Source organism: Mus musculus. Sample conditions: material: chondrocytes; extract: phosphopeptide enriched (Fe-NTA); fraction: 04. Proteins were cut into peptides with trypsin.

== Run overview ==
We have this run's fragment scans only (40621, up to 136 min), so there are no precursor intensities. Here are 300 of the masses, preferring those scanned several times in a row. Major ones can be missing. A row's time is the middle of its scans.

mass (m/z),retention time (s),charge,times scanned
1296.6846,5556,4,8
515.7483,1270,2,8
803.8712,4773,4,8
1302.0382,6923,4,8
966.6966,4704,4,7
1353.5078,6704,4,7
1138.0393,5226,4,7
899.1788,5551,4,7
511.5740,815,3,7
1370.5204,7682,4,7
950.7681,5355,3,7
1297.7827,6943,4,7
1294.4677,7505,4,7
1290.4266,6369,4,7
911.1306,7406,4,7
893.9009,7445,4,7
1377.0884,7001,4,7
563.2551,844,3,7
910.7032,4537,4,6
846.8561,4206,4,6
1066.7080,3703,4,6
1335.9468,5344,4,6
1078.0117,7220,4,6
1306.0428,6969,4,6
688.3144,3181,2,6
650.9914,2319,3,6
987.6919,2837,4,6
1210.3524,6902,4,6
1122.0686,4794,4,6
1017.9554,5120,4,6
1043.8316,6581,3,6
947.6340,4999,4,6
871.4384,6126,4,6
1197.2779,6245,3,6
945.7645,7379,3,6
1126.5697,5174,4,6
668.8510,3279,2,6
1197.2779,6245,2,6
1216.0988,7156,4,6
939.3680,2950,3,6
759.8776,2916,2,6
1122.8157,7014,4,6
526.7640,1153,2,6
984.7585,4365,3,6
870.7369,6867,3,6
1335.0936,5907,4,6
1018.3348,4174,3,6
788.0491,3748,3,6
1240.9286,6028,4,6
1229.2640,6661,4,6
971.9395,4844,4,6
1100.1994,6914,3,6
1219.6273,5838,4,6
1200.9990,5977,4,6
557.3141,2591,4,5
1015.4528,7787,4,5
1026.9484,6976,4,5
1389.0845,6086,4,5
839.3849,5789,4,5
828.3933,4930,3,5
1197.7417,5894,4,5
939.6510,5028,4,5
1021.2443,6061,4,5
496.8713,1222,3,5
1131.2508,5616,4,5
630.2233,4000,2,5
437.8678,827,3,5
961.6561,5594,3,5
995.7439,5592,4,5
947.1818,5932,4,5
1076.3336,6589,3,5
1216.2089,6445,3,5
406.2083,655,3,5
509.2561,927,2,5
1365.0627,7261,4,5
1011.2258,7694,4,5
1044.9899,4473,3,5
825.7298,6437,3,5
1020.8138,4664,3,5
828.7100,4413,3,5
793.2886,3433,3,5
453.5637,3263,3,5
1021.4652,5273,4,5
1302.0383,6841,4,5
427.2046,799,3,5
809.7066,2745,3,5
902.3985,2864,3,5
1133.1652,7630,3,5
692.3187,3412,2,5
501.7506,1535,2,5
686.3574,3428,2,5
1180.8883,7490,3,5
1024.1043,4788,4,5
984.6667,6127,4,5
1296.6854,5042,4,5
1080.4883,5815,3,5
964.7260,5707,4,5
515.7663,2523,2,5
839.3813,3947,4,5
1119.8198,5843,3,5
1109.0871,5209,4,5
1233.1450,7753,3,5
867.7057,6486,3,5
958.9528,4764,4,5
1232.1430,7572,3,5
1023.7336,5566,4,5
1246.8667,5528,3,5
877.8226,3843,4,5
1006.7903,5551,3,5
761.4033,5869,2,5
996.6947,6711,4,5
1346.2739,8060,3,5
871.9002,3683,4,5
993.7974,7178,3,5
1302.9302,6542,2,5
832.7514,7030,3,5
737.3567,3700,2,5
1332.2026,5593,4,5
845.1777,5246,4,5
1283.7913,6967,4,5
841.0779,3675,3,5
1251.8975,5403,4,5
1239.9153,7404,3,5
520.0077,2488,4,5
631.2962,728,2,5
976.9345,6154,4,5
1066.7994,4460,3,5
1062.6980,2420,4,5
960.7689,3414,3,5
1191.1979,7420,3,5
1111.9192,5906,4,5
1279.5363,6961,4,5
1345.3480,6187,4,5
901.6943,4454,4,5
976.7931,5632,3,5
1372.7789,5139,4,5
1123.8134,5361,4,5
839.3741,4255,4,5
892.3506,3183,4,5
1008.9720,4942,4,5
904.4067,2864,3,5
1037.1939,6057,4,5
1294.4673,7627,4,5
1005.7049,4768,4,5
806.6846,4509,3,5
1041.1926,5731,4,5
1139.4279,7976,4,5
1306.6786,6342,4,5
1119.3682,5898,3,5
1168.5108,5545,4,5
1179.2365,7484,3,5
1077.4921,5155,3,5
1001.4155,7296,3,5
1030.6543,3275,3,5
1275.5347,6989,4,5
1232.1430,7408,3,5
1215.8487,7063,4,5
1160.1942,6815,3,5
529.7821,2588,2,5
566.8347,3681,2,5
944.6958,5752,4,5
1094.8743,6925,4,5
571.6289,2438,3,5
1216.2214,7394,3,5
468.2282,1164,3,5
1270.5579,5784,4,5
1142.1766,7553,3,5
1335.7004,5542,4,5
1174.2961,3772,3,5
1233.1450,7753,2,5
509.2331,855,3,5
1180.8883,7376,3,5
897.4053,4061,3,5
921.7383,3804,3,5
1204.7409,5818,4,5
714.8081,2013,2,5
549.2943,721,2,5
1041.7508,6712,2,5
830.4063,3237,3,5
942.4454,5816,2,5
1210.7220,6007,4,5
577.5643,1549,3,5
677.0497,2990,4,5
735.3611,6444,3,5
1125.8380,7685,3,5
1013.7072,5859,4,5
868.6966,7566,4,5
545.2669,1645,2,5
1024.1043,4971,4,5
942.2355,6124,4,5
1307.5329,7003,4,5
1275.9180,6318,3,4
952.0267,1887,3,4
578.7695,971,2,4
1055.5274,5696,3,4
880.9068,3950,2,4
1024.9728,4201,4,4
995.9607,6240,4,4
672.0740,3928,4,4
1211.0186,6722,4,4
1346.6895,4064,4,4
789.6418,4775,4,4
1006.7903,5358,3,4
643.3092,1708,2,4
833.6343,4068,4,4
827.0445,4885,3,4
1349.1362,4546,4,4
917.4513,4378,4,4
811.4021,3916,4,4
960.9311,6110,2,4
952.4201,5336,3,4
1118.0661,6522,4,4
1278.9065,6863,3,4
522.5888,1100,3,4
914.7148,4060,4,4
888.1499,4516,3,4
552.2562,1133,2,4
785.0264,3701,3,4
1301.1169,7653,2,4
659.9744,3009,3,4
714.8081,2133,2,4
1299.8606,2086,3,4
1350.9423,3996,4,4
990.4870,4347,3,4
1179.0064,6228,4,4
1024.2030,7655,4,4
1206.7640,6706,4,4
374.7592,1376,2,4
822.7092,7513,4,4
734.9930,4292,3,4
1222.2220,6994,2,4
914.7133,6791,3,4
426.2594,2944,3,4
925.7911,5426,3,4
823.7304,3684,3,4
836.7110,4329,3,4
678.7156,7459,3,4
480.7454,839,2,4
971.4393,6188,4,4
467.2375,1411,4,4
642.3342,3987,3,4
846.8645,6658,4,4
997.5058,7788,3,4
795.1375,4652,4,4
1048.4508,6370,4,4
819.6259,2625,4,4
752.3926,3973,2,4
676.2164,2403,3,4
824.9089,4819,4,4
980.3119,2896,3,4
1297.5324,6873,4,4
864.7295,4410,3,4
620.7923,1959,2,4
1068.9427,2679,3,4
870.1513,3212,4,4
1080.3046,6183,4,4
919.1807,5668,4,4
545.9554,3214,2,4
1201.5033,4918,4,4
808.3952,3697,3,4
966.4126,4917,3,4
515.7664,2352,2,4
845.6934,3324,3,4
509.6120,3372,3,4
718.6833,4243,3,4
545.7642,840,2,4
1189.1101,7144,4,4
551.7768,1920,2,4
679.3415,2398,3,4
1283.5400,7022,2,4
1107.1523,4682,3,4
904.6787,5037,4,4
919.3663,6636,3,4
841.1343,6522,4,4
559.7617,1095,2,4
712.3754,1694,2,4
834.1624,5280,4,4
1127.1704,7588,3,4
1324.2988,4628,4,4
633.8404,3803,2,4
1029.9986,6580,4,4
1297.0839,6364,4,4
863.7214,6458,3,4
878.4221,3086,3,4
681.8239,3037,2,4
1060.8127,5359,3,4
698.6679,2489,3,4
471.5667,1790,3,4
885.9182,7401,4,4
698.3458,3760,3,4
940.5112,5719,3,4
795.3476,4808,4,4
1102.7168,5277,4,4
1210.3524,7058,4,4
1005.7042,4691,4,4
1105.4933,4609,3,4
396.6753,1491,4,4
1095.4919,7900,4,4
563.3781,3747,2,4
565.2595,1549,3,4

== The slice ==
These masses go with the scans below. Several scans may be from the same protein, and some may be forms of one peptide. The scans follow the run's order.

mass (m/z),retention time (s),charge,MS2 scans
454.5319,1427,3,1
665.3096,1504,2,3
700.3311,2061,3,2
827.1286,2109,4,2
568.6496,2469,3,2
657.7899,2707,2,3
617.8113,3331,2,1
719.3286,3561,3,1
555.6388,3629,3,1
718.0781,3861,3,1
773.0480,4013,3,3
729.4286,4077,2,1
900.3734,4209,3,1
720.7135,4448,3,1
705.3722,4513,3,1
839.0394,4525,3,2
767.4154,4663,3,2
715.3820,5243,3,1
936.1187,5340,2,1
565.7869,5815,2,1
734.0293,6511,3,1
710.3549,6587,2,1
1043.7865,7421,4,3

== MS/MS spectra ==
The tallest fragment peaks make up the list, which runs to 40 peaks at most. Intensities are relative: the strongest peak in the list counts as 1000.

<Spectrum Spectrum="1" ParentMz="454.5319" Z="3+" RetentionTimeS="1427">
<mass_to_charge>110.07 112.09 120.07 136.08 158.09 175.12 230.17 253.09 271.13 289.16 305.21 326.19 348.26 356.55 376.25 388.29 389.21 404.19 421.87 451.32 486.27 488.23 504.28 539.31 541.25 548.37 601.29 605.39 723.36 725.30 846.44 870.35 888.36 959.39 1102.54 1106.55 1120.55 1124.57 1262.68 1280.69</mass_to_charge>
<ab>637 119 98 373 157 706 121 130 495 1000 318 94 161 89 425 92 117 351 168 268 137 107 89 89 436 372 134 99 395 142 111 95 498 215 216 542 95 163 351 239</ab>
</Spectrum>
Best candidate: (+304.21)-AYS(+79.97)DHDNR
Confidence: 99%
Source protein: Coiled-coil domain-containing protein 9 (Ccdc9, Q8VC31)
Explained peaks: y1 at 175.12 | y2 at 289.16 | y3 at 404.19 | y4 at 541.25 | y4^2 at 271.13 | b1 at 376.25 | b2 at 539.31 | y1-NH3 at 158.09 | y6-H3PO4 at 725.30 | y7-H3PO4 at 888.36 | b4-H3PO4 at 723.36 | b6-H3PO4^2 at 488.23 | a1 at 348.26 | precursor-H3PO4^3 at 421.87 | int. DH at 253.09 | immonium H at 110.07 | immonium R-NH3 at 112.09 | immonium Y at 136.08 | tag ion at 305.21

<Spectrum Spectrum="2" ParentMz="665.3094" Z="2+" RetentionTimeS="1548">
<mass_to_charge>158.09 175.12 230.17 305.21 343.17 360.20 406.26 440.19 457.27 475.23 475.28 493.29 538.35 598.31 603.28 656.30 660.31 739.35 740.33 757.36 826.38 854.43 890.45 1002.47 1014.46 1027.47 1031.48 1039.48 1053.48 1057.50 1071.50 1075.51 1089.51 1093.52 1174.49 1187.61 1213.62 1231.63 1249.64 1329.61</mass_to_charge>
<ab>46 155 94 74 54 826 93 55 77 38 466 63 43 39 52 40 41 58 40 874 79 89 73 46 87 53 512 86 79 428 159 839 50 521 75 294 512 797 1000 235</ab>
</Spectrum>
Best candidate: (+304.21)-TS(+79.97)PGGADGGAR
Confidence: 99%
Source protein: Dapper homolog 3 (Dact3, Q0PHV7)
Explained peaks: y1 at 175.12 | y4 at 360.20 | y5 at 475.23 | y7 at 603.28 | y8 at 660.31 | y9 at 757.36 | b1 at 406.26 | y1-NH3 at 158.09 | y4-NH3 at 343.17 | y9-H2O at 739.35 | y9-NH3 at 740.33 | y10-H3PO4 at 826.38 | b2-H3PO4 at 475.28 | precursor-H2O^2 at 656.30 | precursor at 1329.61 | tag ion at 305.21

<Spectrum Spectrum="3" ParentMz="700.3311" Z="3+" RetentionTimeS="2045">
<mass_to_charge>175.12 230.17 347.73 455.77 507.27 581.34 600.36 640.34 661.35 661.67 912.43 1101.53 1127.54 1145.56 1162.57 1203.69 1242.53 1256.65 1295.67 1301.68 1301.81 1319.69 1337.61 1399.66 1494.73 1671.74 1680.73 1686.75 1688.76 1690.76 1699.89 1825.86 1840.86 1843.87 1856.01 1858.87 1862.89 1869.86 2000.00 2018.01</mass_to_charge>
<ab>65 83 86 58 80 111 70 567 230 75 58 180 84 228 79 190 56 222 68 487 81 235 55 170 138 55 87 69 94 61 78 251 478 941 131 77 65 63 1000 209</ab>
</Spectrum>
Best candidate: (+304.21)-SDES(+79.97)GAEETDK(+304.21)SR
Confidence: 80%
Competing matches: (+304.21)-SDESGAEET(+79.97)DK(+304.21)SR [5%]
Same sequence; the site is what is uncertain.
Source protein: THO complex subunit 2 (Thoc2, B1AZI6)
Explained peaks for the leading candidate: y1 at 175.12 | y3^2 at 347.73 | y5^2 at 455.77 | b2 at 507.27 | y11-H3PO4 at 1494.73

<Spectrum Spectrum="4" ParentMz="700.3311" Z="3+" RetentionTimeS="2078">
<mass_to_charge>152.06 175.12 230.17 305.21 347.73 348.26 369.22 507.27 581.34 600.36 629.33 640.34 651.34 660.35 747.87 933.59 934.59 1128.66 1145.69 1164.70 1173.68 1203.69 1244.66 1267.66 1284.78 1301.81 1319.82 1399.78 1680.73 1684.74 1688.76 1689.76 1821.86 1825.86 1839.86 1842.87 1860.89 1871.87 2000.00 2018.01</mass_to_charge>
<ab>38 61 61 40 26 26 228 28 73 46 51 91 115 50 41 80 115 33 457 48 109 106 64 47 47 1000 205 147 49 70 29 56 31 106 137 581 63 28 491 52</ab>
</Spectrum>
Best candidate: (+304.21)-SDESGAEET(+79.97)DK(+304.21)SR
Confidence: 50%
Competing matches: (+304.21)-SDES(+79.97)GAEETDK(+304.21)SR [35%]
Same sequence; the site is what is uncertain.
Source protein: THO complex subunit 2 (Thoc2, B1AZI6)
Explained peaks for the leading candidate: y1 at 175.12 | y3^2 at 347.73 | b2 at 507.27 | y11-H3PO4^2 at 747.87 | y12-H2O at 1689.76 | tag ion at 305.21

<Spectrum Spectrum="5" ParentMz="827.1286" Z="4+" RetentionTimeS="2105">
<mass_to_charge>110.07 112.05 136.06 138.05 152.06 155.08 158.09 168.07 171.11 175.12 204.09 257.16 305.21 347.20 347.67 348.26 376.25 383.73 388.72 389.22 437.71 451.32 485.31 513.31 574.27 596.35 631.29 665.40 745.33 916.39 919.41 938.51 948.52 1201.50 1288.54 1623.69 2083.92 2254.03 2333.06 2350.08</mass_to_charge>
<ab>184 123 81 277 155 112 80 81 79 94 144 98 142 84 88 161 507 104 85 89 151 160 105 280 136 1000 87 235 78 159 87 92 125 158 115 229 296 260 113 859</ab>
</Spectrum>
Best candidate: (+304.21)-AHT(+79.97)PTPGIYM(+15.99)GRPTHSGGGGGGGGGGGGGGGGGGR
Confidence: 90%
Source protein: Transformer-2 protein homolog alpha (Tra2a, E9QP00)
Explained peaks: y1 at 175.12 | y8 at 574.27 | y9 at 631.29 | y11 at 745.33 | y14 at 916.39 | y19 at 1201.50 | y20 at 1288.54 | y23 at 1623.69 | b1 at 376.25 | b2 at 513.31 | b2^2 at 257.16 | b3^2 at 347.67 | b20 at 2333.06 | y1-NH3 at 158.09 | y30-CH4SO at 2350.08 | b3-H3PO4 at 596.35 | b4-H3PO4^2 at 347.20 | b5-H2O^2 at 437.71 | b7-H3PO4 at 948.52 | a1 at 348.26 | a2 at 485.31 | int. PG at 155.08 | int. GI at 171.11 | immonium H at 110.07 | tag ion at 305.21

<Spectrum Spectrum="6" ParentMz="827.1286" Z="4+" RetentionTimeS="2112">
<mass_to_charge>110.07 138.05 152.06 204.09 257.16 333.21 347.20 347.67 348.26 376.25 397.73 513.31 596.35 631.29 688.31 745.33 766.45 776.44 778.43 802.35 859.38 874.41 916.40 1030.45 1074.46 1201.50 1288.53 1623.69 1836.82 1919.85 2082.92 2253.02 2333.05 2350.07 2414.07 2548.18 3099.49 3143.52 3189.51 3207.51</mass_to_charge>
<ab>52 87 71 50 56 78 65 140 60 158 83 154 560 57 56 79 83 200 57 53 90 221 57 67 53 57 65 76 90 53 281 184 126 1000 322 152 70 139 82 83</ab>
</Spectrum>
Same precursor as scan 5 and at about the same time. Shared peaks include that scan's b2^2, b3^2, y9, y11, y14, y19, y20 and y23.
Best candidate: (+304.21)-AHT(+79.97)PTPGIYM(+15.99)GRPTHSGGGGGGGGGGGGGGGGGGR
Confidence: 99%
Source protein: Transformer-2 protein homolog alpha (Tra2a, E9QP00)
Explained peaks: y9 at 631.29 | y10 at 688.31 | y11 at 745.33 | y12 at 802.35 | y13 at 859.38 | y14 at 916.40 | y19 at 1201.50 | y20 at 1288.53 | y23 at 1623.69 | y25 at 1836.82 | y30 at 2414.07 | b1 at 376.25 | b2 at 513.31 | b2^2 at 257.16 | b3^2 at 347.67 | y26-CH4SO at 1919.85 | y27-CH4SO at 2082.92 | y29-CH4SO at 2253.02 | y30-CH4SO at 2350.07 | y32-CH4SO at 2548.18 | b3-H3PO4 at 596.35 | b4-H3PO4^2 at 347.20 | b5-H2O at 874.41 | b5-H3PO4^2 at 397.73 | a1 at 348.26 | immonium H at 110.07

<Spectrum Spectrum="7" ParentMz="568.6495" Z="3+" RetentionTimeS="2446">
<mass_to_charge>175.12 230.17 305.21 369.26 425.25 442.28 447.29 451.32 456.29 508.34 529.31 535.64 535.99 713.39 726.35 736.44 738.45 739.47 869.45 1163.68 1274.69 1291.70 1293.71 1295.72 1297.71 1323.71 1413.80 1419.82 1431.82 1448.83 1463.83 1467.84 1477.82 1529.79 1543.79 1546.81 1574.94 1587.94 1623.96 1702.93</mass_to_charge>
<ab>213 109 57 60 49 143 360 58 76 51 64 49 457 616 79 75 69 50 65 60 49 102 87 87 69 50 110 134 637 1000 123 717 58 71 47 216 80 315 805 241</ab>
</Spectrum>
Best candidate: (+304.21)-K(+304.21)SS(+79.97)PSSPAVR
Confidence: 95%
Competing matches: (+304.21)-K(+304.21)S(+79.97)SPSSPAVR [5%]
Same sequence; the site is what is uncertain.
Source protein: Trafficking protein particle complex subunit 14 (Trappc14, Q3UTZ3)
Explained peaks for the leading candidate: y1 at 175.12 | y4 at 442.28 | y5 at 529.31 | y7 at 713.39 | b1^2 at 369.26 | y4-NH3 at 425.25 | y9-H3PO4 at 869.45 | b3-H3PO4^2 at 447.29 | precursor-H3PO4^3 at 535.99 | tag ion at 305.21

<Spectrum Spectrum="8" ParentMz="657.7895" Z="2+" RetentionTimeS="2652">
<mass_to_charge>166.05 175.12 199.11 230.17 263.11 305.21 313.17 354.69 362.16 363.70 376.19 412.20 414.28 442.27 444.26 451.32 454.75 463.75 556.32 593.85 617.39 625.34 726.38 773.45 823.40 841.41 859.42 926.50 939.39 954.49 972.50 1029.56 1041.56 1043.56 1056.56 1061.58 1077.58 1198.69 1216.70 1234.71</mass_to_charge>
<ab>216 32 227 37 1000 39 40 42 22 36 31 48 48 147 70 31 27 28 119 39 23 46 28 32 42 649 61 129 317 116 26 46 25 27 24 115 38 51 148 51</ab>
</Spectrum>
Best candidate: (+304.21)-HNS(+79.97)TDLPM(+15.99)
Confidence: 98%
Source protein: Fibroblast growth factor receptor substrate 2 (Frs2, Q8C180)
Explained peaks: y1 at 166.05 | y2 at 263.11 | y3 at 376.19 | b1 at 442.27 | b2 at 556.32 | b5 at 939.39 | y2-CH4SO at 199.11 | b3-H3PO4 at 625.34 | b4-H3PO4 at 726.38 | b4-H3PO4^2 at 363.70 | b5-H3PO4 at 841.41 | b6-H3PO4 at 954.49 | a1 at 414.28 | tag ion at 305.21

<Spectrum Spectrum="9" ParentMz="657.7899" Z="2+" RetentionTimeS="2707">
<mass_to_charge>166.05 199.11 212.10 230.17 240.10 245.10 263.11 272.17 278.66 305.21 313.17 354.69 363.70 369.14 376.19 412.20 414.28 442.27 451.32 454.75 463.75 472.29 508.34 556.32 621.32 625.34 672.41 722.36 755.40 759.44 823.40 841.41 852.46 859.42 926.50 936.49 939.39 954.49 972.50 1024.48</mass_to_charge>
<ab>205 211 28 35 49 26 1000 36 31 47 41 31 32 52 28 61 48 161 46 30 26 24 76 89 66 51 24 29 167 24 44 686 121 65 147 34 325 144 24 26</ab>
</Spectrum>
Same precursor as scan 8. The peaks in common include that scan's b1, b2, b5, y1, y2 and y3.
Best candidate: (+304.21)-HNS(+79.97)TDLPM(+15.99)
Confidence: 95%
Source protein: Fibroblast growth factor receptor substrate 2 (Frs2, Q8C180)
Explained peaks: y1 at 166.05 | y2 at 263.11 | y3 at 376.19 | b1 at 442.27 | b2 at 556.32 | b5 at 939.39 | y2-CH4SO at 199.11 | y2-H2O at 245.10 | b3-H3PO4 at 625.34 | b4-H3PO4^2 at 363.70 | b5-H3PO4 at 841.41 | b6-H3PO4 at 954.49 | a1 at 414.28 | tag ion at 305.21

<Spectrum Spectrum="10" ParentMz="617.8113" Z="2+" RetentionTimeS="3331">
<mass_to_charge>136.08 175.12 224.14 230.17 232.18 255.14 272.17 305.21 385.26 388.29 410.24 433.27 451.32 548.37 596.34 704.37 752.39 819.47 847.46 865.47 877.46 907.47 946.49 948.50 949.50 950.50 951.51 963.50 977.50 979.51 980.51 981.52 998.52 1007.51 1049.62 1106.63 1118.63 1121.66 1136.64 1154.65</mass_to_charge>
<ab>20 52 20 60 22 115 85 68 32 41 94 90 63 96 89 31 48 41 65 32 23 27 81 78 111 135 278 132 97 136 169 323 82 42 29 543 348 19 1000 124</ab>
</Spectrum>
Best candidate: (+304.21)-QYSS(+79.97)LPR
Confidence: 55%
Competing matches: (+304.21)-QYS(+79.97)SLPR [35%]
Same sequence; the site is what is uncertain.
Source protein: Partitioning defective 3 homolog (Pard3, Q99NH2)
Explained peaks for the leading candidate: y1 at 175.12 | y2 at 272.17 | y3 at 385.26 | b1 at 433.27 | b2 at 596.34 | y2-NH3 at 255.14 | y6-H3PO4 at 704.37 | b4-H3PO4 at 752.39 | b5-H3PO4 at 865.47 | immonium Y at 136.08 | tag ion at 305.21

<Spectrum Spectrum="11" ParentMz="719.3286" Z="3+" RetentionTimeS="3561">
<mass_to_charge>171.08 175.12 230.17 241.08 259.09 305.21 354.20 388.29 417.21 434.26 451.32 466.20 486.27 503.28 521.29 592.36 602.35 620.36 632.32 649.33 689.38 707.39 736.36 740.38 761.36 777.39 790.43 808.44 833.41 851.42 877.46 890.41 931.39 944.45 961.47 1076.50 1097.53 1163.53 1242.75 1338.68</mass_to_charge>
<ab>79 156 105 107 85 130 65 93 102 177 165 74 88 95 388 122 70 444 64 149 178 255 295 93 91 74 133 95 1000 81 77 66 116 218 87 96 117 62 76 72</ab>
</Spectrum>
Best candidate: (+304.21)-ESVSTSSDQPSYS(+79.97)LER
Confidence: 98%
Source protein: Partitioning defective 3 homolog (Pard3, Q99NH2)
Explained peaks: y1 at 175.12 | y7 at 931.39 | y7^2 at 466.20 | b1 at 434.26 | b2 at 521.29 | b3 at 620.36 | b4 at 707.39 | b5 at 808.44 | b8 at 1097.53 | y4-H3PO4 at 486.27 | y5-H3PO4 at 649.33 | y6-H3PO4 at 736.36 | y7-H3PO4 at 833.41 | y7-H3PO4^2 at 417.21 | y8-H3PO4 at 961.47 | y9-H3PO4 at 1076.50 | y10-H3PO4 at 1163.53 | b2-H2O at 503.28 | b3-H2O at 602.35 | b4-H2O at 689.38 | b5-H2O at 790.43 | b6-H2O at 877.46 | a3 at 592.36 | tag ion at 305.21

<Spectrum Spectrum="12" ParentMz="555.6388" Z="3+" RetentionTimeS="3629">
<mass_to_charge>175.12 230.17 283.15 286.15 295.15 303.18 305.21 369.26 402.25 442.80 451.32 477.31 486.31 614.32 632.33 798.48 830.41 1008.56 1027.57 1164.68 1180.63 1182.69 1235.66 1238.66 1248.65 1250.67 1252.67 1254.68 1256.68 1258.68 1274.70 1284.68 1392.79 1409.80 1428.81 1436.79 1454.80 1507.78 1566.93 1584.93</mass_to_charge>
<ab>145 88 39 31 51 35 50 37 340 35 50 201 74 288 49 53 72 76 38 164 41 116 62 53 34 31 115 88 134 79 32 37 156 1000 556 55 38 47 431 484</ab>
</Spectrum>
Best candidate: (+304.21)-K(+304.21)FS(+79.97)PDVQR
Confidence: 99%
Source protein: Ubiquitin-conjugating enzyme E2 T (Ube2t, Q9CQ37)
Explained peaks: y1 at 175.12 | y2 at 303.18 | y3 at 402.25 | y5 at 614.32 | b1^2 at 369.26 | b2^2 at 442.80 | b5^2 at 632.33 | y2-NH3 at 286.15 | y7-H3PO4 at 830.41 | b3-H3PO4^2 at 477.31 | tag ion at 305.21

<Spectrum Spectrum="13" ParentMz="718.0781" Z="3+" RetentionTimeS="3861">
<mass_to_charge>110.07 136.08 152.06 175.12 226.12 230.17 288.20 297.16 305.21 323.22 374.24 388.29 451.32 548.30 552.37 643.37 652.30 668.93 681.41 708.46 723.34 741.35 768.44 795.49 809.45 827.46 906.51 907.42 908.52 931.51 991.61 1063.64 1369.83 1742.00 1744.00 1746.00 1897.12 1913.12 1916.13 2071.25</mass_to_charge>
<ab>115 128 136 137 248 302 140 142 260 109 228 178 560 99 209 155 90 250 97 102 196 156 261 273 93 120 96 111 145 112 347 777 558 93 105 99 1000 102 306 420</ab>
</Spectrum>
Best candidate: (+304.21)-GGEK(+304.21)T(+79.97)PVSGSLK(+304.21)
Confidence: 90%
Source protein: THO complex subunit 2 (Thoc2, B1AZI6)
Explained peaks: y1 at 451.32 | y4 at 708.46 | y5 at 795.49 | y7 at 991.61 | b3 at 548.30 | b5-H3PO4 at 1063.64 | tag ion at 305.21

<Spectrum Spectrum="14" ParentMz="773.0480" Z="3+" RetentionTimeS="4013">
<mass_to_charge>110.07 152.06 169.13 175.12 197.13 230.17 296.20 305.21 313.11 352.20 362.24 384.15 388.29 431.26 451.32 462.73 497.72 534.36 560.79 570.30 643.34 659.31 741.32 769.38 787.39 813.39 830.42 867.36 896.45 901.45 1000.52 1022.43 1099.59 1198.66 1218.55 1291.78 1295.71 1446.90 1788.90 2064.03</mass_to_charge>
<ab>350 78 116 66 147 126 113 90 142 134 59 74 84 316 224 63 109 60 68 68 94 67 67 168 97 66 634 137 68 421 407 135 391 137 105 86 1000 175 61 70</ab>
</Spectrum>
Best candidate: (+304.21)-GS(+79.97)PDGSHPVVVAPYSGGPPR
Confidence: 99%
Source protein: Krueppel-like factor 4 (Klf4, Q60793)
Explained peaks: y1 at 175.12 | y6 at 570.30 | y8 at 830.42 | y9 at 901.45 | y10 at 1000.52 | y11 at 1099.59 | y12 at 1198.66 | y13 at 1295.71 | y18 at 1788.90 | b1 at 362.24 | b4 at 741.32 | b7 at 1022.43 | b9 at 1218.55 | b10^2 at 659.31 | y3-NH3 at 352.20 | y8-NH3 at 813.39 | b2-H3PO4 at 431.26 | b4-H3PO4 at 643.34 | b6-H3PO4 at 787.39 | b6-H2O at 867.36 | b7-H3PO4^2 at 462.73 | b9-H3PO4^2 at 560.79 | int. PV-CO at 169.13 | int. PV at 197.13 | int. PVV at 296.20 | immonium H at 110.07 | tag ion at 305.21

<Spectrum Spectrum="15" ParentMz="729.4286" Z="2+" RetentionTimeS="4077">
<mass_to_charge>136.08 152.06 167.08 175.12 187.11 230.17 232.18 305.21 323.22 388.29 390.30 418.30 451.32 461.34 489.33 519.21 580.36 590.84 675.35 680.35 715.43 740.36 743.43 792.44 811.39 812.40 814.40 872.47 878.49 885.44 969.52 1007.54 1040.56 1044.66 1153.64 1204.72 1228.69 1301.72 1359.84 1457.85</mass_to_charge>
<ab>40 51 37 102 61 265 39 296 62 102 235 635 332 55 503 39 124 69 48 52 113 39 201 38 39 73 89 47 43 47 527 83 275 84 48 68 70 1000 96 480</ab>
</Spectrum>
Best candidate: (+304.21)-LAPEYEK(+304.21)
Confidence: 99%
Source protein: Protein disulfide-isomerase A4 (Pdia4, P08003)
Explained peaks: y1 at 451.32 | y2 at 580.36 | y3 at 743.43 | y4 at 872.47 | y5 at 969.52 | y6 at 1040.56 | b1 at 418.30 | b2 at 489.33 | b4 at 715.43 | b5 at 878.49 | b6 at 1007.54 | a1 at 390.30 | a2 at 461.34 | precursor at 1457.85 | int. PEYE at 519.21 | immonium Y at 136.08 | tag ion at 305.21

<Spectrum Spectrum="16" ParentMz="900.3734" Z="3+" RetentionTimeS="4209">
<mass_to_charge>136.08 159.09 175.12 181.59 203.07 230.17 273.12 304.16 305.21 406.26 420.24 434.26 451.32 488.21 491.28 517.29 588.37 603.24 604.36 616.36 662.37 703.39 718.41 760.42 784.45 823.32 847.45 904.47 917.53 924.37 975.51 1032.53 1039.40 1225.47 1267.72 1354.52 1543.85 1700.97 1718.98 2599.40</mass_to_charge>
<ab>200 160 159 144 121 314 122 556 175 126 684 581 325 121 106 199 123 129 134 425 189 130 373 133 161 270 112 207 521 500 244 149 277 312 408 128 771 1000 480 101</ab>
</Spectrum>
Best candidate: (+304.21)-DPVSGSGAGNTEWDTGYDS(+79.97)DER
Confidence: 99%
Source protein: Fibroblast growth factor receptor substrate 2 (Frs2, Q8C180)
Explained peaks: y1 at 175.12 | y2 at 304.16 | b1 at 420.24 | b2 at 517.29 | b3 at 616.36 | b4 at 703.39 | b5 at 760.42 | b6 at 847.45 | b7 at 904.47 | b8 at 975.51 | b9 at 1032.53 | y4-H3PO4 at 488.21 | y5-H3PO4 at 603.24 | y7-H3PO4 at 823.32 | y8-H3PO4 at 924.37 | y9-H3PO4 at 1039.40 | y10-H3PO4 at 1225.47 | y11-H3PO4 at 1354.52 | a3 at 588.37 | int. GNT at 273.12 | immonium Y at 136.08 | immonium W at 159.09 | tag ion at 305.21

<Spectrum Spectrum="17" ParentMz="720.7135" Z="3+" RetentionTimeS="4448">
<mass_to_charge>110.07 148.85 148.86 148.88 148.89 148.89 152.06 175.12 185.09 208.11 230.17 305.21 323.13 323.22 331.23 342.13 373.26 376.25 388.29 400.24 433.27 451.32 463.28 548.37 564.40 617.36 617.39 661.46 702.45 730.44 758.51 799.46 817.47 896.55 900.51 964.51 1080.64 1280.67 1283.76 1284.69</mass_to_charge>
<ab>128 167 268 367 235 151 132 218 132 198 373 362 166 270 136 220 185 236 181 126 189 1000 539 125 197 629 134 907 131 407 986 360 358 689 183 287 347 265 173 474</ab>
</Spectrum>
Best candidate: (+304.21)-ASPGLSM(+15.99)PSSS(+79.97)PPIK(+304.21)
Confidence: 70%
Competing matches: (+304.21)-ASPGLSM(+15.99)PSS(+79.97)SPPIK(+304.21) [15%]; (+304.21)-ASPGLSM(+15.99)PS(+79.97)SSPPIK(+304.21) [15%]
Same sequence; the site is what is uncertain.
Source protein: Krueppel-like factor 3 (Klf3, Q60980)
Explained peaks for the leading candidate: y1 at 451.32 | y2 at 564.40 | y3 at 661.46 | y3^2 at 331.23 | y4 at 758.51 | b1 at 376.25 | b2 at 463.28 | b4 at 617.36 | b5 at 730.44 | b6 at 817.47 | b7 at 964.51 | b6-H2O at 799.46 | b7-CH4SO at 900.51 | a5 at 702.45 | int. SP at 185.09 | tag ion at 305.21

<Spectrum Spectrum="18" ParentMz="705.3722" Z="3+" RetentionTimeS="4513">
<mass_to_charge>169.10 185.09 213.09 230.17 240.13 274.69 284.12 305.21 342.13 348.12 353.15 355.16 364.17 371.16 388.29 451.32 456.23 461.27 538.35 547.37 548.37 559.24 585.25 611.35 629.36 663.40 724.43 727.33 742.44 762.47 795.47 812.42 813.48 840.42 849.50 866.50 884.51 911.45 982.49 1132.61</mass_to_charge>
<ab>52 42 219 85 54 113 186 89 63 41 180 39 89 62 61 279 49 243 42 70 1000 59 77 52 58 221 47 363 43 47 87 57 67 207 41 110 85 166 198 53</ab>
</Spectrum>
Best candidate: (+304.21)-SS(+79.97)PALAAPDASVDPK(+304.21)
Confidence: 90%
Competing matches: (+304.21)-S(+79.97)SPALAAPDASVDPK(+304.21) [10%]
Same sequence; the site is what is uncertain.
Source protein: AT-rich interactive domain-containing protein 1B (Arid1b, E9Q4N7)
Explained peaks for the leading candidate: y1 at 451.32 | y2 at 548.37 | y2^2 at 274.69 | y3 at 663.40 | y4 at 762.47 | y5 at 849.50 | y8 at 1132.61 | b2 at 559.24 | b4 at 727.33 | b5 at 840.42 | b6 at 911.45 | b7 at 982.49 | b2-H3PO4 at 461.27 | b4-H3PO4 at 629.36 | b5-H3PO4 at 742.44 | b6-H3PO4 at 813.48 | b7-H3PO4 at 884.51 | a5 at 812.42 | int. PA at 169.10 | int. PD-CO at 185.09 | int. PD at 213.09 | int. AAP at 240.13 | int. APD at 284.12 | int. AAPD at 355.16 | int. PDAS at 371.16 | int. PDASVD at 585.25 | tag ion at 305.21

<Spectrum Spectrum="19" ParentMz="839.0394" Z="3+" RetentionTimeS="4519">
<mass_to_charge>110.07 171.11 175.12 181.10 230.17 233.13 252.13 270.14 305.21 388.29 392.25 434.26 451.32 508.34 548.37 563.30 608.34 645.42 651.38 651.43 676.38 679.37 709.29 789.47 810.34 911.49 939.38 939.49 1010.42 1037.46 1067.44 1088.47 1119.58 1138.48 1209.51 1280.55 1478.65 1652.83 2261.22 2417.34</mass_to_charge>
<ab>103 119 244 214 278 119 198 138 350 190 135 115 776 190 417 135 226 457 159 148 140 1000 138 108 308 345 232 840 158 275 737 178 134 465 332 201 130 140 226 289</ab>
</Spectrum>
Best candidate: (+304.21)-SFS(+79.97)APYPTAAAGAETC(+57.02)SSAER
Confidence: 98%
Source protein: Dapper homolog 3 (Dact3, Q0PHV7)
Explained peaks: y1 at 175.12 | y6 at 709.29 | y7 at 810.34 | y8 at 939.38 | y9 at 1010.42 | y10 at 1067.44 | y11 at 1138.48 | y12 at 1209.51 | y13 at 1280.55 | y15 at 1478.65 | b1 at 392.25 | b6 at 1037.46 | b3-H3PO4 at 608.34 | b4-H3PO4 at 679.37 | b6-H3PO4 at 939.49 | int. PTA-H2O at 252.13 | int. PTA at 270.14 | tag ion at 305.21

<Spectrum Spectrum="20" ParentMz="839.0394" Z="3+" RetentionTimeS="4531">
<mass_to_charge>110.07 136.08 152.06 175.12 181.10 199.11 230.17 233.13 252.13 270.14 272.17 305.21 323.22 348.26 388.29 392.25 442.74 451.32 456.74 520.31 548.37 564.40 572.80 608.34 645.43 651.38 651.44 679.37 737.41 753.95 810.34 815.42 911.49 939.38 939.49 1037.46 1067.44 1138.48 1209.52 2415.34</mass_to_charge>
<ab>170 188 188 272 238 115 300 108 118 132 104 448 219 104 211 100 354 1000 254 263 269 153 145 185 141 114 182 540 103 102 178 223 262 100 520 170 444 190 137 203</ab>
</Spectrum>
Same precursor as scan 19 and at about the same time. Recurring here: that scan's b1, b6, y1, y7, y8, y10, y11 and y12.
Best candidate: (+304.21)-SFS(+79.97)APYPTAAAGAETC(+57.02)SSAER
Confidence: 98%
Source protein: Dapper homolog 3 (Dact3, Q0PHV7)
Explained peaks: y1 at 175.12 | y7 at 810.34 | y8 at 939.38 | y10 at 1067.44 | y11 at 1138.48 | y12 at 1209.52 | b1 at 392.25 | b6 at 1037.46 | b3-H3PO4 at 608.34 | b4-H3PO4 at 679.37 | b6-H3PO4 at 939.49 | int. PTA-H2O at 252.13 | int. PTA at 270.14 | immonium Y at 136.08 | tag ion at 305.21

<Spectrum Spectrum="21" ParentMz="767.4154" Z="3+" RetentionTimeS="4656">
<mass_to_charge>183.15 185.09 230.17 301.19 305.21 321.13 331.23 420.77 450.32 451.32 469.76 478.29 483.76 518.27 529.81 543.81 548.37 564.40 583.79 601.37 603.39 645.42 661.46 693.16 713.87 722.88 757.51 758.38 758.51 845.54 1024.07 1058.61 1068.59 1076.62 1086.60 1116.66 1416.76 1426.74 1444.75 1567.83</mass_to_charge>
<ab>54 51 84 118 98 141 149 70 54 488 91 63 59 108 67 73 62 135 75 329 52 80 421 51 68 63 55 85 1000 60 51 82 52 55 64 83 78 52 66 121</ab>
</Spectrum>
Best candidate: (+304.21)-RAS(+79.97)PGLSMPSSSPPIK(+304.21)
Confidence: 99%
Source protein: Krueppel-like factor 3 (Klf3, Q60980)
Explained peaks: y1 at 451.32 | y2 at 564.40 | y3 at 661.46 | y3^2 at 331.23 | y4 at 758.51 | y5 at 845.54 | y8 at 1116.66 | b6^2 at 483.76 | b3-H3PO4 at 601.37 | b3-H3PO4^2 at 301.19 | b7-H3PO4^2 at 478.29 | b7-H2O^2 at 518.27 | b8-H3PO4 at 1086.60 | b8-H3PO4^2 at 543.81 | b8-H2O^2 at 583.79 | b12-H3PO4 at 1444.75 | b12-H3PO4^2 at 722.88 | int. PS at 185.09 | tag ion at 305.21

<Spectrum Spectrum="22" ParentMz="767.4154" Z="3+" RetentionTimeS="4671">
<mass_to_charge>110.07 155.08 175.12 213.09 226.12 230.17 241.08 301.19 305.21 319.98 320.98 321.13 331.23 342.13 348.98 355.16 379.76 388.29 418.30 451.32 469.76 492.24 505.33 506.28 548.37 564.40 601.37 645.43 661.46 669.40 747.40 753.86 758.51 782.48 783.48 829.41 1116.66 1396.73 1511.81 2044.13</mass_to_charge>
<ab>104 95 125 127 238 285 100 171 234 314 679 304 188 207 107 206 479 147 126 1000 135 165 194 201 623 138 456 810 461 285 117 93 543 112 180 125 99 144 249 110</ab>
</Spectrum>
The same precursor as scan 21 and at about the same time. Recurring here: that scan's y1, y2, y3, y3^2, y4 and y8.
Best candidate: (+304.21)-RAS(+79.97)PGLSMPSSSPPIK(+304.21)
Confidence: 85%
Source protein: Krueppel-like factor 3 (Klf3, Q60980)
Explained peaks: y1 at 451.32 | y2 at 564.40 | y3 at 661.46 | y3^2 at 331.23 | y4 at 758.51 | y4^2 at 379.76 | y8 at 1116.66 | b3-H3PO4 at 601.37 | b3-H3PO4^2 at 301.19 | tag ion at 305.21

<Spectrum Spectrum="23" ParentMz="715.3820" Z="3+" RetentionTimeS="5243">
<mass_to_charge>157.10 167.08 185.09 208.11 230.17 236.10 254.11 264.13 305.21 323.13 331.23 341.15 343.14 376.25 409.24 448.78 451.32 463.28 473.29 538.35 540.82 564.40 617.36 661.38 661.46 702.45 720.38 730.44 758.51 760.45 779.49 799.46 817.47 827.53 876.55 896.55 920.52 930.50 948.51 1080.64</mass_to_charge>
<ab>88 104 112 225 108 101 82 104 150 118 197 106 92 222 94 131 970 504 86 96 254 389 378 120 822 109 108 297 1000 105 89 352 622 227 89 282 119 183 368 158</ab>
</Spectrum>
Relative to scan 21, the neutral mass is about 156.10 Da lighter. Shared peaks include scan 21's y1, y2, y3, y3^2 and y4.
Best candidate: (+304.21)-ASPGLSMPSSS(+79.97)PPIK(+304.21)
Confidence: 85%
Competing matches: (+304.21)-ASPGLSMPSS(+79.97)SPPIK(+304.21) [10%]; (+304.21)-ASPGLSMPS(+79.97)SSPPIK(+304.21) [5%]
Same sequence; the site is what is uncertain.
Source protein: Krueppel-like factor 3 (Klf3, Q60980)
Explained peaks for the leading candidate: y1 at 451.32 | y2 at 564.40 | y3 at 661.46 | y3^2 at 331.23 | y4 at 758.51 | b1 at 376.25 | b2 at 463.28 | b4 at 617.36 | b5 at 730.44 | b6 at 817.47 | b7 at 948.51 | y5-H3PO4 at 827.53 | b6-H2O at 799.46 | b7-H2O at 930.50 | a5 at 702.45 | a7 at 920.52 | int. SP-CO at 157.10 | int. SP-H2O at 167.08 | int. SP at 185.09 | tag ion at 305.21

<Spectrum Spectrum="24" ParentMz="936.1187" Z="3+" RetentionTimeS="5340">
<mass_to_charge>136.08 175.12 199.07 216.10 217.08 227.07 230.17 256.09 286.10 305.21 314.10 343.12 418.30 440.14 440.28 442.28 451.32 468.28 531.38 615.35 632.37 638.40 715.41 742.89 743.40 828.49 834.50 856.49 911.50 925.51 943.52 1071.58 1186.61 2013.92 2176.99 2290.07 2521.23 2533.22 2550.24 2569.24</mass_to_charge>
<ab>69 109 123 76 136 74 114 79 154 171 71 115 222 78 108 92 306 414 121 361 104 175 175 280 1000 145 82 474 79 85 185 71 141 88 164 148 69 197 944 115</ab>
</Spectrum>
Best candidate: (+304.21)-LLYGC(+57.02)AGS(+79.97)DSEC(+57.02)SAVGRPVPLGR isolated at M+1
Confidence: 85%
Source protein: Dapper homolog 3 (Dact3, Q0PHV7)
Explained peaks: y1 at 175.12 | y4 at 442.28 | y6 at 638.40 | y14^2 at 742.89 | b1 at 418.30 | b2 at 531.38 | b5 at 911.50 | y8-NH3 at 834.50 | y20-H3PO4 at 2013.92 | y21-H3PO4 at 2176.99 | y22-H3PO4 at 2290.07 | immonium Y at 136.08 | tag ion at 305.21

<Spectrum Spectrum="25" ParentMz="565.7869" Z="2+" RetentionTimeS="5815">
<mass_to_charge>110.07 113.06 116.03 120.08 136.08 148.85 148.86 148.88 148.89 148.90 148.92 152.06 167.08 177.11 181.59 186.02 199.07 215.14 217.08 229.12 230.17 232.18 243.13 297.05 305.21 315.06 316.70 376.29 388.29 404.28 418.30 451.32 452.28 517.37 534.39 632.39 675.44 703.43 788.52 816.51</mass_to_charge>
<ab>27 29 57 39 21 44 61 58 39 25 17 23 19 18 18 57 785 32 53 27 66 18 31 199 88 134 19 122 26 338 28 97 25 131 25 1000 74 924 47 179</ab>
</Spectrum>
Best candidate: (+304.21)-VLDALES(+79.97)
Confidence: 99%
Source protein: TBC1 domain family member 23 (Tbc1d23, Q8K0F1)
Explained peaks: y1 at 186.02 | y2 at 315.06 | b1 at 404.28 | b2 at 517.37 | b3 at 632.39 | b4 at 703.43 | b5 at 816.51 | y2-H3PO4 at 217.08 | y2-H2O at 297.05 | a1 at 376.29 | a4 at 675.44 | a5 at 788.52 | int. LE-CO at 215.14 | int. LD at 229.12 | int. LE at 243.13 | tag ion at 305.21

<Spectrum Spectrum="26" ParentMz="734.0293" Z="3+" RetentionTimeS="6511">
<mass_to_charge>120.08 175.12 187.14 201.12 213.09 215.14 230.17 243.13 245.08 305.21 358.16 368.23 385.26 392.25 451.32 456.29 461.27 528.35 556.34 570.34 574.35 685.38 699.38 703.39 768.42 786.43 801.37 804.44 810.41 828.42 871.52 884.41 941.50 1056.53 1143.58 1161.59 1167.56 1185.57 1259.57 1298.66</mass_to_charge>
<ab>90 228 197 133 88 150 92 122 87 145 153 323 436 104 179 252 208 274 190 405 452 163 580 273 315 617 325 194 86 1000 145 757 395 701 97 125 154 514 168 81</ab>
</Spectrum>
Best candidate: (+304.21)-SS(+79.97)LETLEDIEENAPLR
Confidence: 95%
Source protein: CDK5 and ABL1 enzyme substrate 1 (Cables1, Q9ESJ1)
Explained peaks: y1 at 175.12 | y3 at 385.26 | y4 at 456.29 | y5 at 570.34 | y6 at 699.38 | y7 at 828.42 | y8 at 941.50 | y9 at 1056.53 | y10 at 1185.57 | y11 at 1298.66 | b1 at 392.25 | b4 at 801.37 | b8 at 1259.57 | y3-NH3 at 368.23 | y7-H2O at 810.41 | y10-H2O at 1167.56 | b2-H3PO4 at 461.27 | b3-H3PO4 at 574.35 | b4-H3PO4 at 703.39 | b5-H3PO4 at 804.44 | b5-H2O at 884.41 | b8-H3PO4 at 1161.59 | int. TL-CO at 187.14 | int. TL at 215.14 | int. LE at 243.13 | int. ED at 245.08 | int. LED at 358.16 | tag ion at 305.21

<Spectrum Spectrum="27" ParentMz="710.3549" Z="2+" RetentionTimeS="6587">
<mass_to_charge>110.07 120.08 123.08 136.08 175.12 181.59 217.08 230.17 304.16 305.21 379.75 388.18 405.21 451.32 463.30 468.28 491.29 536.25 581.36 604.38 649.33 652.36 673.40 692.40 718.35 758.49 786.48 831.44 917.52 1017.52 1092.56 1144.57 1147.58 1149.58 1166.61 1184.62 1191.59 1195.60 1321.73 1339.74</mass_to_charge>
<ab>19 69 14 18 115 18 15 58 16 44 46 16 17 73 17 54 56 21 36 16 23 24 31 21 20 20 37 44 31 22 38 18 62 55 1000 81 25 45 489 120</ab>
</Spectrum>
Best candidate: (+304.21)-WIS(+79.97)IMTER
Confidence: 99%
Source protein: Annexin A2 (Anxa2, P07356)
Explained peaks: y1 at 175.12 | y2 at 304.16 | y3 at 405.21 | y4 at 536.25 | y5 at 649.33 | b1 at 491.29 | b2 at 604.38 | y3-NH3 at 388.18 | y6-H3PO4 at 718.35 | y7-H3PO4 at 831.44 | b3-H3PO4 at 673.40 | b4-H3PO4 at 786.48 | b5-H3PO4 at 917.52 | a1 at 463.30 | tag ion at 305.21

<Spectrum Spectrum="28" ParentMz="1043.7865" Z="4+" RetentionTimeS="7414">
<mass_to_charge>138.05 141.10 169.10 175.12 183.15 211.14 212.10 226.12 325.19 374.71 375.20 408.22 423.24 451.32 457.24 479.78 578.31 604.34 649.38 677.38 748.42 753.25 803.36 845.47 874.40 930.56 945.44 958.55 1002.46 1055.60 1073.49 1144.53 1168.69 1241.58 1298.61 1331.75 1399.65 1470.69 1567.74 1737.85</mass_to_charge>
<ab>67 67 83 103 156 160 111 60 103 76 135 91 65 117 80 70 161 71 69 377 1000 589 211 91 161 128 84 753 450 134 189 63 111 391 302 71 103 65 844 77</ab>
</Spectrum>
Best candidate: (+304.21)-EGSVAPLPLYTS(+79.97)PSLPNITLGLPATGPAAGAAGQQDAER
Confidence: 70%
Competing matches: (+304.21)-EGSVAPLPLYTSPS(+79.97)LPNITLGLPATGPAAGAAGQQDAER [15%]; (+304.21)-EGSVAPLPLYT(+79.97)SPSLPNITLGLPATGPAAGAAGQQDAER [5%]; (+304.21)-EGSVAPLPLYTSPSLPNIT(+79.97)LGLPATGPAAGAAGQQDAER [5%]
Same sequence; the site is what is uncertain.
Source protein: Histone deacetylase 4 (Hdac4, Q6NZM9)
Explained peaks for the leading candidate: y1 at 175.12 | y3 at 375.20 | y7 at 803.36 | y8 at 874.40 | y9 at 945.44 | y10 at 1002.46 | y11 at 1073.49 | y12 at 1144.53 | y13 at 1241.58 | y14 at 1298.61 | y15 at 1399.65 | y16 at 1470.69 | y17 at 1567.74 | y19 at 1737.85 | b3 at 578.31 | b4 at 677.38 | b5 at 748.42 | b6 at 845.47 | b7 at 958.55 | b8 at 1055.60 | b9 at 1168.69 | b10 at 1331.75 | a4 at 649.38 | a7 at 930.56 | int. AP-CO at 141.10 | int. AP at 169.10 | int. PL-CO at 183.15 | int. PL at 211.14 | int. PN at 212.10 | int. GPA at 226.12 | int. LPN at 325.19

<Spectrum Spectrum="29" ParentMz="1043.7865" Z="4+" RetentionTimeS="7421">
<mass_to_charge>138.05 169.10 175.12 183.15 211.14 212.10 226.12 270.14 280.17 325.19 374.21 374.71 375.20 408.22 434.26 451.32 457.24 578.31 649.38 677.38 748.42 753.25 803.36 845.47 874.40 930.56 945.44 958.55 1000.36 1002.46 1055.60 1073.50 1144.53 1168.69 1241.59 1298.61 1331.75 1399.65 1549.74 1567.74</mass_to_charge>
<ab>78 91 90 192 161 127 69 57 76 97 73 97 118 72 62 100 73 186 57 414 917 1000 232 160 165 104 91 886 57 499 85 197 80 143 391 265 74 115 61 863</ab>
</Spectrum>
Best candidate: (+304.21)-EGSVAPLPLYTS(+79.97)PSLPNITLGLPATGPAAGAAGQQDAER
Confidence: 70%
Competing matches: (+304.21)-EGSVAPLPLYTSPS(+79.97)LPNITLGLPATGPAAGAAGQQDAER [15%]; (+304.21)-EGSVAPLPLYTSPSLPNIT(+79.97)LGLPATGPAAGAAGQQDAER [5%]; (+304.21)-EGSVAPLPLYT(+79.97)SPSLPNITLGLPATGPAAGAAGQQDAER [5%]
Same sequence; the site is what is uncertain.
Source protein: Histone deacetylase 4 (Hdac4, Q6NZM9)
Explained peaks for the leading candidate: y1 at 175.12 | y3 at 375.20 | y7 at 803.36 | y8 at 874.40 | y9 at 945.44 | y10 at 1002.46 | y11 at 1073.50 | y12 at 1144.53 | y13 at 1241.59 | y14 at 1298.61 | y15 at 1399.65 | y17 at 1567.74 | b1 at 434.26 | b3 at 578.31 | b4 at 677.38 | b5 at 748.42 | b6 at 845.47 | b7 at 958.55 | b8 at 1055.60 | b9 at 1168.69 | b10 at 1331.75 | y17-H2O at 1549.74 | a4 at 649.38 | a7 at 930.56 | int. AP at 169.10 | int. PL-CO at 183.15 | int. PL at 211.14 | int. PN at 212.10 | int. GPA at 226.12 | int. PAT at 270.14 | int. LPN at 325.19 | int. PLY at 374.21

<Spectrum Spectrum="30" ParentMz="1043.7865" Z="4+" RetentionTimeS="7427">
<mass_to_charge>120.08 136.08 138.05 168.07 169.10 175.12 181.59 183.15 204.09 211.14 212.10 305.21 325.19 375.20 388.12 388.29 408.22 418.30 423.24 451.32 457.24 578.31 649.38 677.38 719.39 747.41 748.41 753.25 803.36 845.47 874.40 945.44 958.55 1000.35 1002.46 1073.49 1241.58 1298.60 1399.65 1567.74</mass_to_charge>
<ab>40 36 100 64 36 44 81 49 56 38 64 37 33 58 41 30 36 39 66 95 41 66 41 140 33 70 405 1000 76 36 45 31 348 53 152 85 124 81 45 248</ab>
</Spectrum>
Best candidate: (+304.21)-EGSVAPLPLYTS(+79.97)PSLPNITLGLPATGPAAGAAGQQDAER
Confidence: 55%
Competing matches: (+304.21)-EGSVAPLPLYTSPS(+79.97)LPNITLGLPATGPAAGAAGQQDAER [15%]; (+304.21)-EGSVAPLPLYTSPSLPNIT(+79.97)LGLPATGPAAGAAGQQDAER [5%]; (+304.21)-EGSVAPLPLY(+79.97)TSPSLPNITLGLPATGPAAGAAGQQDAER [5%]
Same sequence; the site is what is uncertain.
Source protein: Histone deacetylase 4 (Hdac4, Q6NZM9)
Explained peaks for the leading candidate: y1 at 175.12 | y3 at 375.20 | y7 at 803.36 | y8 at 874.40 | y9 at 945.44 | y10 at 1002.46 | y11 at 1073.49 | y13 at 1241.58 | y14 at 1298.60 | y15 at 1399.65 | y17 at 1567.74 | b3 at 578.31 | b4 at 677.38 | b5 at 748.41 | b6 at 845.47 | b7 at 958.55 | a4 at 649.38 | int. AP at 169.10 | int. PL-CO at 183.15 | int. PL at 211.14 | int. PN at 212.10 | int. LPN at 325.19 | immonium Y at 136.08 | tag ion at 305.21

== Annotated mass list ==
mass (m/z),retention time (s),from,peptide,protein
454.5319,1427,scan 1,(+304.21)-AYS(+79.97)DHDNR,Ccdc9
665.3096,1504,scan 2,(+304.21)-TS(+79.97)PGGADGGAR,Dact3
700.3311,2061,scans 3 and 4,(+304.21)-SDES(+79.97)GAEETDK(+304.21)SR (site uncertain),Thoc2
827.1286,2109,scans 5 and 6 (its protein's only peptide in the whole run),(+304.21)-AHT(+79.97)PTPGIYM(+15.99)GRPTHSGGGGGGGGGGGGGGGGGGR,Tra2a (rests on one peptide)
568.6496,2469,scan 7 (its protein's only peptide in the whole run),(+304.21)-K(+304.21)SS(+79.97)PSSPAVR (site uncertain),Trappc14 (rests on one peptide)
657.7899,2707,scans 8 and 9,(+304.21)-HNS(+79.97)TDLPM(+15.99),Frs2
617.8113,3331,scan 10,(+304.21)-QYSS(+79.97)LPR (site uncertain),Pard3
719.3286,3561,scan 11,(+304.21)-ESVSTSSDQPSYS(+79.97)LER,Pard3
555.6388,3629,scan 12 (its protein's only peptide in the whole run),(+304.21)-K(+304.21)FS(+79.97)PDVQR,Ube2t (rests on one peptide)
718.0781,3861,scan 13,(+304.21)-GGEK(+304.21)T(+79.97)PVSGSLK(+304.21),Thoc2
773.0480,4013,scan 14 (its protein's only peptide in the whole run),(+304.21)-GS(+79.97)PDGSHPVVVAPYSGGPPR,Klf4 (rests on one peptide)
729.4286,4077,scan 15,(+304.21)-LAPEYEK(+304.21),Pdia4
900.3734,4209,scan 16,(+304.21)-DPVSGSGAGNTEWDTGYDS(+79.97)DER,Frs2
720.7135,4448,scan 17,(+304.21)-ASPGLSM(+15.99)PSSS(+79.97)PPIK(+304.21) (site uncertain),Klf3
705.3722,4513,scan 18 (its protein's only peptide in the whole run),(+304.21)-SS(+79.97)PALAAPDASVDPK(+304.21) (site uncertain),Arid1b (rests on one peptide)
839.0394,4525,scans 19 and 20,(+304.21)-SFS(+79.97)APYPTAAAGAETC(+57.02)SSAER,Dact3
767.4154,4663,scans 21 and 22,(+304.21)-RAS(+79.97)PGLSMPSSSPPIK(+304.21),Klf3
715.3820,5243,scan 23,(+304.21)-ASPGLSMPSSS(+79.97)PPIK(+304.21) (site uncertain),Klf3
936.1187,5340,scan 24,(+304.21)-LLYGC(+57.02)AGS(+79.97)DSEC(+57.02)SAVGRPVPLGR isolated at M+1,Dact3
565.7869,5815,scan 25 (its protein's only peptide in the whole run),(+304.21)-VLDALES(+79.97),Tbc1d23 (rests on one peptide)
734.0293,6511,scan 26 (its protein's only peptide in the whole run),(+304.21)-SS(+79.97)LETLEDIEENAPLR,Cables1 (rests on one peptide)
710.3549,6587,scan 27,(+304.21)-WIS(+79.97)IMTER,Anxa2
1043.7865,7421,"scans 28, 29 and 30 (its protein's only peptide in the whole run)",(+304.21)-EGSVAPLPLYTS(+79.97)PSLPNITLGLPATGPAAGAAGQQDAER (site uncertain),Hdac4 (rests on one peptide)

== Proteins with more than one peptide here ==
- Scans 2, 19, 20 and 24: 3 peptides of Dapper homolog 3 (Dact3, Q0PHV7). These scans cover residues 186-206, 267-277 and 489-511 of its 610 residues.
- Scans 3, 4 and 13: 2 peptides of THO complex subunit 2 (Thoc2, B1AZI6). These scans cover residues 1219-1231 and 1381-1392 of its 1594 residues.
- Scans 8, 9 and 16: 2 peptides of Fibroblast growth factor receptor substrate 2 (Frs2, Q8C180). These scans cover residues 274-295 and 501-508 of its 508 residues.
- Scans 10 and 11: 2 peptides of Partitioning defective 3 homolog (Pard3, Q99NH2). These scans cover residues 957-972 and 1214-1220 of its 1333 residues.
- Scans 17, 21, 22 and 23: 2 peptides of Krueppel-like factor 3 (Klf3, Q60980). These scans cover residues 89-104 of its 344 residues.